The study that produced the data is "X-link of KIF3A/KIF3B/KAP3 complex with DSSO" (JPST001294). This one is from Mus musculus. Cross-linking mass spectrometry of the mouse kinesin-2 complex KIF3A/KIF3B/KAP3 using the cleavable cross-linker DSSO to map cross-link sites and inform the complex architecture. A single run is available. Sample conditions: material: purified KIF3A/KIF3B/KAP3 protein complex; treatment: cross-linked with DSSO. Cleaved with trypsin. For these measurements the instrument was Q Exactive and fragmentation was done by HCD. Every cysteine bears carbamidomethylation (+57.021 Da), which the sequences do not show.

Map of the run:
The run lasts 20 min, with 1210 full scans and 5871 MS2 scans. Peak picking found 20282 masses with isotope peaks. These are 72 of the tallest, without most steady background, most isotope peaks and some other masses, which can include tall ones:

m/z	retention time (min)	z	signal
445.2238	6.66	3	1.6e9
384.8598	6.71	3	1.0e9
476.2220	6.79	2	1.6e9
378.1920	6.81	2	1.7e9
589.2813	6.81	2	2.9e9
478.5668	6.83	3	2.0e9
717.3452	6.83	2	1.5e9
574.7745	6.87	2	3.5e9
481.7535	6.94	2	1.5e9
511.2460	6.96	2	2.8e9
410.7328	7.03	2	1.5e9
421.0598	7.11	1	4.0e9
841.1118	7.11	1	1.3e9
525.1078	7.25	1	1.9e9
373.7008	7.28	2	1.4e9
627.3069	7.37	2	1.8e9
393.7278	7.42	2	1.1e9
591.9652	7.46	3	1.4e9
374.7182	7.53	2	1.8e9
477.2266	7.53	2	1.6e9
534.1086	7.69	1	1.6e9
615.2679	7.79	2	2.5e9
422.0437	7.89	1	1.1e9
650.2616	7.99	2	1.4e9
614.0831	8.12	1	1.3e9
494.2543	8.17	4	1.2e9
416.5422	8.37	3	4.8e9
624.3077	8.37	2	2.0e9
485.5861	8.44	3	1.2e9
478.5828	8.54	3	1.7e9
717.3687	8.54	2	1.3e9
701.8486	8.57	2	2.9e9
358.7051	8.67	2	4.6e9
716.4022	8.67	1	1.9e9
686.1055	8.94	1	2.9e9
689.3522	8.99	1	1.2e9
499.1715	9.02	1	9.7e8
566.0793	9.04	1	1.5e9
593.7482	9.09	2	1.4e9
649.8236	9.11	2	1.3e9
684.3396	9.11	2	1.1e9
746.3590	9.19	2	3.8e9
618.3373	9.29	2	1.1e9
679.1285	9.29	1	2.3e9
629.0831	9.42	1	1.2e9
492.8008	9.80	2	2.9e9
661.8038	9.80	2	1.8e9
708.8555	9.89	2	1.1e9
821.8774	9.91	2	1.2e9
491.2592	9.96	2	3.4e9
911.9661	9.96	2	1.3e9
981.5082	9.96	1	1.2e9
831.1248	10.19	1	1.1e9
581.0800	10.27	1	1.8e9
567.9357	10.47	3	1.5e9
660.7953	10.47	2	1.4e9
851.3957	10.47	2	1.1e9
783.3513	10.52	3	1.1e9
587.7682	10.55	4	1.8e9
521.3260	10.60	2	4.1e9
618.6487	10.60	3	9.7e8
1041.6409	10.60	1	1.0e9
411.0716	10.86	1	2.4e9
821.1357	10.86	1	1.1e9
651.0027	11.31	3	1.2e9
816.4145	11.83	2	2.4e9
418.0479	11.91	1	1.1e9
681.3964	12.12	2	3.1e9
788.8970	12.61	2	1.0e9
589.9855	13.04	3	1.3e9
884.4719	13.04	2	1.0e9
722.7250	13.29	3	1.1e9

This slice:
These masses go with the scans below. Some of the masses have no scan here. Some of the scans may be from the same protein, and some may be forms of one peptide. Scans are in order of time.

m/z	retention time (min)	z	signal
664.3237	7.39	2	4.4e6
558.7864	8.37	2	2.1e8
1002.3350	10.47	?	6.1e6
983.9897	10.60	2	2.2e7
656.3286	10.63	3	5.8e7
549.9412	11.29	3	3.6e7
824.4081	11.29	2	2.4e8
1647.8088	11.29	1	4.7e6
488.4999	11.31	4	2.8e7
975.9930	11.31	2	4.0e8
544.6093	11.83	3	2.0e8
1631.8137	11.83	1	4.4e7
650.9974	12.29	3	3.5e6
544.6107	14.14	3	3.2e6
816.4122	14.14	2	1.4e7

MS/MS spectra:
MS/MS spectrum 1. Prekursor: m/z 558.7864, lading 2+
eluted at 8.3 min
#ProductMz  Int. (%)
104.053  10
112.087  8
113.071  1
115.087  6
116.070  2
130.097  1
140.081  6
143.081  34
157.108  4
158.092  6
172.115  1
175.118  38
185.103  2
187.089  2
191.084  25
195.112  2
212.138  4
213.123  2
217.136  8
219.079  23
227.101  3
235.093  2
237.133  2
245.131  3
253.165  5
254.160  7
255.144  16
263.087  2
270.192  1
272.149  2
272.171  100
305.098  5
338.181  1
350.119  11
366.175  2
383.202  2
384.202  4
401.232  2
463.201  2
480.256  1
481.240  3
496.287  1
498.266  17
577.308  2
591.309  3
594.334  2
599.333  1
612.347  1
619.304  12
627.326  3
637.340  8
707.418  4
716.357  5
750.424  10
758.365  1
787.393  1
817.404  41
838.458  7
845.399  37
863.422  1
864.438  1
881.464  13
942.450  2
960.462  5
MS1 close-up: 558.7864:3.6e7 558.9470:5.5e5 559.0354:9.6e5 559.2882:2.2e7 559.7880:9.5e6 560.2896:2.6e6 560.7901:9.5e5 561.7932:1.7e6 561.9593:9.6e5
Peptide call: SMMIRPEPR
Confidence: almost certain
Ions assigned: 272.17 is y2, 817.40 is a7, 175.12 is y1, 845.40 is b7, 191.08 is a2, 219.08 is b2, 498.27 is y4, 255.14 is y2-17, 881.46 is y7-17, 619.30 is b5, 350.12 is b3, 104.05 is imm(M), 750.42 is y6-17, 112.09 is imm(R-17), 637.34 is y5-17, 217.14 is int MI-28, 254.16 is y2-18, 158.09 is y1-17, 716.36 is b6, 157.11 is y1-18, 227.10 is int PE, 591.31 is a5, 245.13 is int MI, 481.24 is y4-17, 383.20 is y3-18, 401.23 is int MIR, 463.20 is b4, 263.09 is int MM, 235.09 is int MM-28, 942.45 is b8, 496.29 is int IRPE, 270.19 is int IR, 480.26 is y4-18

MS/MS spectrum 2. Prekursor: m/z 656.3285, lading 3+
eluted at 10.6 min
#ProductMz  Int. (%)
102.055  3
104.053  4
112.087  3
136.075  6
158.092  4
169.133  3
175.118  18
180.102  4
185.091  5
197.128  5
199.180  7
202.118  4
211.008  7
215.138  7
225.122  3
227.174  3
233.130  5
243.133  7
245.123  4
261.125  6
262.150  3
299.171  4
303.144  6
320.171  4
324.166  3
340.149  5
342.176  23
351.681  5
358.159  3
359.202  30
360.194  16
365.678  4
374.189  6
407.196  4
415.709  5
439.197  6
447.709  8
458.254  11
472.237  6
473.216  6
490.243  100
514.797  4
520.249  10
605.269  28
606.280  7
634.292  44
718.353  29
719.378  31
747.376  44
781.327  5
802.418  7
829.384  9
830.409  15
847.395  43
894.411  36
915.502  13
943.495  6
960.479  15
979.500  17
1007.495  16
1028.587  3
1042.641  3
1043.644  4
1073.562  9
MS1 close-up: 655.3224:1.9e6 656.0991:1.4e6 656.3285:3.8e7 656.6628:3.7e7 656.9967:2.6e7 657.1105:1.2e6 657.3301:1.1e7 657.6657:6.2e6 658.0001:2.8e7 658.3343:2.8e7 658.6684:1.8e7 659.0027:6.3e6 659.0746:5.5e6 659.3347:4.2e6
Peptide call: YRAENIM[Oxidation]LLELDMPSR
Confidence: almost certain
Ions assigned: 490.24 is y4, 747.38 is b6, 634.29 is b5, 847.40 is y7, 894.41 is b7, 719.38 is a6, 359.20 is y3, 718.35 is y6, 605.27 is y5, 342.18 is y3-17, 175.12 is y1, 979.50 is a8, 1007.50 is b8, 960.48 is y8, 830.41 is b7-64, 520.25 is b4, 829.38 is y7-18, 1073.56 is y9, 447.71 is b7(2+), 215.14 is int LE-28, 199.18 is int LL-28, 243.13 is int LE, 136.08 is imm(Y), 473.22 is y4-17, 943.50 is b8-64, 439.20 is b7-17(2+), 374.19 is b6(2+), 472.24 is y4-18, 261.13 is int IM[Oxidation], 233.13 is int IM[Oxidation]-28, 185.09 is int PS, 340.15 is int ELD-18, 245.12 is y2-17, 158.09 is y1-17, 320.17 is b2, 365.68 is b6-17(2+), 104.05 is imm(M), 227.17 is int LL, 225.12 is int LE-18, 358.16 is int ELD, 102.06 is imm(E), 112.09 is imm(R-17), 262.15 is y2

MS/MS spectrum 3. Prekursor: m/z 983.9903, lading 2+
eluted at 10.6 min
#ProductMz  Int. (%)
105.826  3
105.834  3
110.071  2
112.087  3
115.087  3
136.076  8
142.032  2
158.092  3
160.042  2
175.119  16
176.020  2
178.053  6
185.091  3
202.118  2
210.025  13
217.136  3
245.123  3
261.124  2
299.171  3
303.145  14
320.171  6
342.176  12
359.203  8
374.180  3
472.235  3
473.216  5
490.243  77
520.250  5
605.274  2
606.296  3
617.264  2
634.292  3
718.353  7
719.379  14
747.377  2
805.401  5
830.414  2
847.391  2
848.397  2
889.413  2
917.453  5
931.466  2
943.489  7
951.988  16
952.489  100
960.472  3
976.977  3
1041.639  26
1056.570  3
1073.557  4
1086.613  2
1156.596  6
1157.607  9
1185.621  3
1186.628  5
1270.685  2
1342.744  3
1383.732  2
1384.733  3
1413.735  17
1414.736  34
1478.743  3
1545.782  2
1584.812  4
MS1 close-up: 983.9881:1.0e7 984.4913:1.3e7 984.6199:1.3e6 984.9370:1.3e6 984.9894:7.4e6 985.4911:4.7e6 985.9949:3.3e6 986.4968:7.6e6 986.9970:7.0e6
The same neutral mass as scan 2, in a different charge state and at about the same time. Recurring here: scan 2's y1, y3, y4, y5, y6, y7, y8 and y9.
Peptide call: YRAENIM[Oxidation]LLELDMPSR
Confidence: almost certain
Ions assigned: 490.24 is y4, 1413.74 is b12-64, 175.12 is y1, 951.99 is precursor-64(2+), 303.15 is b2-17, 719.38 is a6, 342.18 is y3-17, 1157.61 is y10-64 13C, 359.20 is y3, 136.08 is imm(Y), 718.35 is y6, 1156.60 is y10-64, 320.17 is b2, 473.22 is y4-17, 520.25 is b4, 1073.56 is y9, 960.47 is y8, 158.09 is y1-17, 112.09 is imm(R-17), 374.18 is b3-17, 634.29 is b5, 472.24 is y4-18, 1185.62 is b10-64, 245.12 is y2-17, 606.30 is a5, 848.40 is y7 13C, 847.39 is y7, 605.27 is y5, 830.41 is b7-64, 747.38 is b6, 617.26 is b5-17, 1383.73 is y12-64

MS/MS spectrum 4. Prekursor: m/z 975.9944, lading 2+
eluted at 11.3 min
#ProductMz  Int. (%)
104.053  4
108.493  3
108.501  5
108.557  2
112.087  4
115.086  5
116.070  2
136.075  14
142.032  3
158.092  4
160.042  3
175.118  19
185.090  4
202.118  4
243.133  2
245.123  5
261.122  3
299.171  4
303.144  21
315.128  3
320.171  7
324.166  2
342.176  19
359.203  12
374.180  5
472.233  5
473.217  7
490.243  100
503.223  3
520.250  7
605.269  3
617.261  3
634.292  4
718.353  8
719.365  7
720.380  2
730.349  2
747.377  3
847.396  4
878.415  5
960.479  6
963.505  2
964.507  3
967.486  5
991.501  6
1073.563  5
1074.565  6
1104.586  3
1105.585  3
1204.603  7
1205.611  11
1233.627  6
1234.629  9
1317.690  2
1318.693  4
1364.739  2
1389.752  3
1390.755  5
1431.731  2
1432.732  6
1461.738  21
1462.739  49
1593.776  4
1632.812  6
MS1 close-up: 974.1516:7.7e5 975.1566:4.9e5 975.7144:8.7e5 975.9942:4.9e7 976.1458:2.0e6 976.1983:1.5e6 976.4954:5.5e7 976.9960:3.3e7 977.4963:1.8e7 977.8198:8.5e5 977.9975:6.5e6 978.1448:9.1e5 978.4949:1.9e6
Against scan 2, the neutral mass is about 15.99 Da lighter. Recurring here: that scan's y1, y3, y4, y5, y6, y7, y8 and y9. Moved by the same mass: scan 2's b7 to 878.42, b8 to 991.50.
Peptide call: YRAENIMLLELDMPSR
Confidence: almost certain
Ions assigned: 490.24 is y4, 303.14 is b2-17, 1461.74 is b12, 175.12 is y1, 342.18 is y3-17, 136.08 is imm(Y), 359.20 is y3, 718.35 is y6, 520.25 is b4, 320.17 is b2, 473.22 is y4-17, 1204.60 is y10, 1233.63 is b10, 991.50 is b8, 1074.57 is y9 13C, 960.48 is y8, 878.42 is b7, 472.23 is y4-18, 245.12 is y2-17, 1073.56 is y9, 374.18 is b3-17, 847.40 is y7, 158.09 is y1-17, 185.09 is int PS, 112.09 is imm(R-17), 634.29 is b5, 104.05 is imm(M), 1105.59 is b9 13C, 1104.59 is b9, 747.38 is b6, 315.13 is int AEN, 617.26 is b5-17, 605.27 is y5, 503.22 is b4-17, 964.51 is a8 13C, 243.13 is int LE, 1431.73 is y12, 963.51 is a8, 730.35 is b6-17, 1317.69 is y11

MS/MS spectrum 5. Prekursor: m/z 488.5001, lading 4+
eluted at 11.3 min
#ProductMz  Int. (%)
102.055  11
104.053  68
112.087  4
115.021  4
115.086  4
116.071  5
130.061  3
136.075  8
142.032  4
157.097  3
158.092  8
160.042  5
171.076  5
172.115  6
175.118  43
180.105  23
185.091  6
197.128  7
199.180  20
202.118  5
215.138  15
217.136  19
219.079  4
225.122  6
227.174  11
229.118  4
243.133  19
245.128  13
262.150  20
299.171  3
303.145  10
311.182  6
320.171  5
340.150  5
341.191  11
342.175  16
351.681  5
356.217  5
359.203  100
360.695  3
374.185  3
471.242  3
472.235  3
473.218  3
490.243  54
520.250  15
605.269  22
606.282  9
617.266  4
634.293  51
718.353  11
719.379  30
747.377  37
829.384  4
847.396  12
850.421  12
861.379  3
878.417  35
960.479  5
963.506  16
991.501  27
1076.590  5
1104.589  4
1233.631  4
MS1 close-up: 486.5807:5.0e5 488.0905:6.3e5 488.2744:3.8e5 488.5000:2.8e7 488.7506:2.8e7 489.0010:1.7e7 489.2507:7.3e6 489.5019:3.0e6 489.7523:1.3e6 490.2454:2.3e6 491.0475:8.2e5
The same neutral mass as scan 4, at another charge and at about the same time. The peaks in common include that scan's b10, y1, y3, y4, y5, y6, y7 and y8.
Peptide call: YRAENIMLLELDMPSR
Confidence: almost certain
Ions assigned: 359.20 is y3, 104.05 is imm(M), 490.24 is y4, 634.29 is b5, 175.12 is y1, 747.38 is b6, 878.42 is b7, 719.38 is a6, 991.50 is b8, 180.11 is y3(2+), 605.27 is y5, 199.18 is int LL-28, 262.15 is y2, 243.13 is int LE, 342.18 is y3-17, 963.51 is a8, 520.25 is b4, 215.14 is int LE-28, 847.40 is y7, 850.42 is a7, 227.17 is int LL, 102.06 is imm(E), 341.19 is y3-18, 718.35 is y6, 136.08 is imm(Y), 158.09 is y1-17, 185.09 is int PS, 225.12 is int LE-18, 320.17 is b2, 960.48 is y8, 356.22 is int LLE, 1076.59 is a9, 229.12 is int LD, 829.38 is y7-18, 617.27 is b5-17, 112.09 is imm(R-17), 1104.59 is b9, 1233.63 is b10, 472.24 is y4-18, 471.24 is int LELD, 157.10 is int PS-28, 473.22 is y4-17

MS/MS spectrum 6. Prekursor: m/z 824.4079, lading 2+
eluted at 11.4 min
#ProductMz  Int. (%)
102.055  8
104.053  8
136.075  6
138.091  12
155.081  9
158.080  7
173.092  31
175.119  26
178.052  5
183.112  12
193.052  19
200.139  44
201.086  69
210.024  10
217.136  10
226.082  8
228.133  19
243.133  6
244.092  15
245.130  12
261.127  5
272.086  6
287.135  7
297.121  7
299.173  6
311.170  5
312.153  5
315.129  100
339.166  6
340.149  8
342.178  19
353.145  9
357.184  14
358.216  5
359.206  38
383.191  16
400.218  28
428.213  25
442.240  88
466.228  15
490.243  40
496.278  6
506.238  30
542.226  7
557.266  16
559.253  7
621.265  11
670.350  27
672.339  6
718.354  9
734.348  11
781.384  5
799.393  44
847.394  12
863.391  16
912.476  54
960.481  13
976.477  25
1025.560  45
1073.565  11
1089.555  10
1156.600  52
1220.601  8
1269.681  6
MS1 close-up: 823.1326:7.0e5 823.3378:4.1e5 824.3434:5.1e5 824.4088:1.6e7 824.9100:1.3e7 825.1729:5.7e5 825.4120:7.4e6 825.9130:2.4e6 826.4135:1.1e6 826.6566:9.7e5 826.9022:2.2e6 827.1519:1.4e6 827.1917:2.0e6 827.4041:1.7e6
Relative to scan 2, the neutral mass is about 319.16 Da lighter. The peaks in common include that scan's y1 and y3. Shifted by that mass: scan 2's b4 to 201.09 (b2 here), b5 to 315.13 (b3 here), b6 to 428.21 (b4 here).
Peptide call: AENIMLLELDM[Oxidation]PSR
Confidence: almost certain
Ions assigned: 315.13 is b3, 442.24 is y4-64, 201.09 is b2, 912.48 is y8-64, 1156.60 is y10-64, 1025.56 is y9-64, 799.39 is y7-64, 359.21 is y3, 173.09 is a2, 506.24 is y4, 400.22 is a4, 670.35 is y6-64, 175.12 is y1, 976.48 is y8, 428.21 is b4, 342.18 is y3-17, 863.39 is y7, 557.27 is y5-64, 621.27 is y5, 734.35 is y6, 1089.56 is y9, 1220.60 is y10, 104.05 is imm(M), 102.06 is imm(E), 287.14 is a3, 559.25 is b5, 297.12 is b3-18, 542.23 is b5-17, 672.34 is b6, 1269.68 is y11-64, 358.22 is int IML

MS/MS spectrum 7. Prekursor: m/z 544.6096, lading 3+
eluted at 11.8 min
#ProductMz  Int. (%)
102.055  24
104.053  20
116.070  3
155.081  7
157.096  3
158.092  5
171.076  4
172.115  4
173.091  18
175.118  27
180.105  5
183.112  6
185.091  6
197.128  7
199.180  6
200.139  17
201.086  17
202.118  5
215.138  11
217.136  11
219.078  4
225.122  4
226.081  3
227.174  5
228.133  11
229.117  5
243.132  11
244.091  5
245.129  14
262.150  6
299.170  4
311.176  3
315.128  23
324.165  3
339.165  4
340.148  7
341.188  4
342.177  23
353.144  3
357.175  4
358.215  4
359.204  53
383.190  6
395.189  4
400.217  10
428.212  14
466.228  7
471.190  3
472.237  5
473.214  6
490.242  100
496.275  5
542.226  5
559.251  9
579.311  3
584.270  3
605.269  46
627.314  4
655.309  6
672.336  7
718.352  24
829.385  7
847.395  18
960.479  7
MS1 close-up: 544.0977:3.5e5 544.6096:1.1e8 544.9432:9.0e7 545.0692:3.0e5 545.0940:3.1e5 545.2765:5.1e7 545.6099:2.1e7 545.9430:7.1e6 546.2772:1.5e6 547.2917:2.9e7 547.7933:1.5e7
Against scan 6, the neutral mass is about 15.99 Da lighter. Recurring here: scan 6's b2, b3, b4, b5, b6, y1 and y3. Shifted by that mass: scan 6's y4 to 490.24, y5 to 605.27, y6 to 718.35, y7 to 847.40, y8 to 960.48.
Peptide call: AENIMLLELDMPSR
Confidence: almost certain
Ions assigned: 490.24 is y4, 359.20 is y3, 605.27 is y5, 175.12 is y1, 102.06 is imm(E), 718.35 is y6, 315.13 is b3, 342.18 is y3-17, 104.05 is imm(M), 847.40 is y7, 173.09 is a2, 200.14 is int NI-28, 201.09 is b2, 245.13 is int IM, 428.21 is b4, 243.13 is int LE, 228.13 is int NI, 217.14 is int IM-28, 215.14 is int LE-28, 400.22 is a4, 559.25 is b5, 672.34 is b6, 829.39 is y7-18, 960.48 is y8, 473.21 is y4-17, 199.18 is int LL-28, 655.31 is b6-17, 262.15 is y2, 185.09 is int PS, 244.09 is int EN, 542.23 is b5-17, 180.11 is y3(2+), 229.12 is int LD, 472.24 is y4-18, 227.17 is int LL, 158.09 is y1-17, 357.18 is int ENI, 358.22 is int IML, 225.12 is int LE-18, 341.19 is y3-18, 339.17 is int ENI-18, 226.08 is int EN-18, 157.10 is int PS-28

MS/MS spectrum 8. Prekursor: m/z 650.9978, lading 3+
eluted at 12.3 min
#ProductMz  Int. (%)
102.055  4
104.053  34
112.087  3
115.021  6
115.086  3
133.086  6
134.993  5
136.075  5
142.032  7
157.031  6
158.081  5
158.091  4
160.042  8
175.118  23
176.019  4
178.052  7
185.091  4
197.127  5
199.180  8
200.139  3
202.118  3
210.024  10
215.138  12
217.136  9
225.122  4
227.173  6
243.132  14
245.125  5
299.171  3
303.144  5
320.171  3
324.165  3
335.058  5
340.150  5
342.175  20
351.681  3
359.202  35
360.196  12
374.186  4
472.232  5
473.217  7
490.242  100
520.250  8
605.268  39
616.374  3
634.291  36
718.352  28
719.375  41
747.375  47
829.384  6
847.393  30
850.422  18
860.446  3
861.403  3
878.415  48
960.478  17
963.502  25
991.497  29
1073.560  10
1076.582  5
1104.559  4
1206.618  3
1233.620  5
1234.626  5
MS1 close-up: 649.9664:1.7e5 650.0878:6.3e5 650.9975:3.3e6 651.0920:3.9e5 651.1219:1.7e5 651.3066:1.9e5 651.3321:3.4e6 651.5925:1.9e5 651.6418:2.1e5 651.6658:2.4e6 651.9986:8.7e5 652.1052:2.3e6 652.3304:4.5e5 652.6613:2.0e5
Same neutral mass as scan 5, at another charge. Recurring here: scan 5's b10, y1, y3, y4, y5, y6, y7 and y8.
Peptide call: YRAENIMLLELDMPSR
Confidence: almost certain
Ions assigned: 490.24 is y4, 878.42 is b7, 747.38 is b6, 605.27 is y5, 634.29 is b5, 359.20 is y3, 104.05 is imm(M), 847.39 is y7, 991.50 is b8, 718.35 is y6, 963.50 is a8, 175.12 is y1, 342.18 is y3-17, 850.42 is a7, 960.48 is y8, 243.13 is int LE, 215.14 is int LE-28, 1073.56 is y9, 199.18 is int LL-28, 520.25 is b4, 473.22 is y4-17, 829.38 is y7-18, 227.17 is int LL, 136.08 is imm(Y), 245.13 is y2-17, 1234.63 is b10 13C, 472.23 is y4-18, 1233.62 is b10, 158.09 is y1-17, 185.09 is int PS, 102.06 is imm(E), 225.12 is int LE-18, 320.17 is b2, 112.09 is imm(R-17)

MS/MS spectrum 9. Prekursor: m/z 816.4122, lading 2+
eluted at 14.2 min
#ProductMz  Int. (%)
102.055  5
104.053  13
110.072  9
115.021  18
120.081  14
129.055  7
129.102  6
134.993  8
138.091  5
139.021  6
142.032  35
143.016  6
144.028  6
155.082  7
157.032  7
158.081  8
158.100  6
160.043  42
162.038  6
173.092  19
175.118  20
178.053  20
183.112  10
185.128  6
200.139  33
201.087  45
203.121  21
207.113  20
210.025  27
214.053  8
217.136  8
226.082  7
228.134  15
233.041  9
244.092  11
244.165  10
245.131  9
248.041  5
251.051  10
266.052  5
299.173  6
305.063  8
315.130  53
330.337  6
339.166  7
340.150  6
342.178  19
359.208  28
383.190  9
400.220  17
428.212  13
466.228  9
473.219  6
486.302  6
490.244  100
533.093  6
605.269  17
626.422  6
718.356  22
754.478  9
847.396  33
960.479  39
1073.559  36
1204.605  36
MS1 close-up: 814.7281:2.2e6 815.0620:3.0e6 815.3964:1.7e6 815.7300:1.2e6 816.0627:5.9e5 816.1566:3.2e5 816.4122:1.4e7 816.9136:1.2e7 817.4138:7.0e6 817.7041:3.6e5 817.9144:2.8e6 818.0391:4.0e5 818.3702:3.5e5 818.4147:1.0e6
Same neutral mass as scan 7, in a different charge state, but 2 min later. The peaks in common include scan 7's b3, b4, y1, y4, y5, y6, y7 and y8.
Peptide call: AENIMLLELDMPSR
Confidence: almost certain
Ions assigned: 490.24 is y4, 315.13 is b3, 201.09 is b2, 960.48 is y8, 1073.56 is y9, 1204.61 is y10, 847.40 is y7, 200.14 is int NI-28, 718.36 is y6, 175.12 is y1, 173.09 is a2, 342.18 is y3-17, 400.22 is a4, 605.27 is y5, 228.13 is int NI, 428.21 is b4, 104.05 is imm(M), 244.09 is int EN, 245.13 is int IM, 217.14 is int IM-28, 226.08 is int EN-18, 473.22 is y4-17, 102.06 is imm(E)

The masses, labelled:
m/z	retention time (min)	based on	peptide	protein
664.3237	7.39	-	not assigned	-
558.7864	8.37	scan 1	SMMIRPEPR	Kif3b
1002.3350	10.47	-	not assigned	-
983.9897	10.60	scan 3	YRAENIM[Oxidation]LLELDMPSR	Kif3b
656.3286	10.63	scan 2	YRAENIM[Oxidation]LLELDMPSR	Kif3b
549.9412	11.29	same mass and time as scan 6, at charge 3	AENIMLLELDM[Oxidation]PSR	Kif3b
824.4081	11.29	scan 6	AENIMLLELDM[Oxidation]PSR	Kif3b
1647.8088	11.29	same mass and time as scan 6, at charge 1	AENIMLLELDM[Oxidation]PSR	Kif3b
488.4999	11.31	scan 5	YRAENIMLLELDMPSR	Kif3b
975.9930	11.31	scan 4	YRAENIMLLELDMPSR	Kif3b
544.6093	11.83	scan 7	AENIMLLELDMPSR	Kif3b
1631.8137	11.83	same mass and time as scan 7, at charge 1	AENIMLLELDMPSR	Kif3b
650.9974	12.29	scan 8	YRAENIMLLELDMPSR	Kif3b
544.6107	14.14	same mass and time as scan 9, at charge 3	AENIMLLELDMPSR	Kif3b
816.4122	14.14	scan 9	AENIMLLELDMPSR	Kif3b

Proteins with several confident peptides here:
- Scans 1, 2, 3, 4, 5, 6, 7, 8 and 9: 3 peptides of Kinesin-like protein KIF3B (Kif3b, Q61771). These scans cover residues 646-670 of its 747 residues.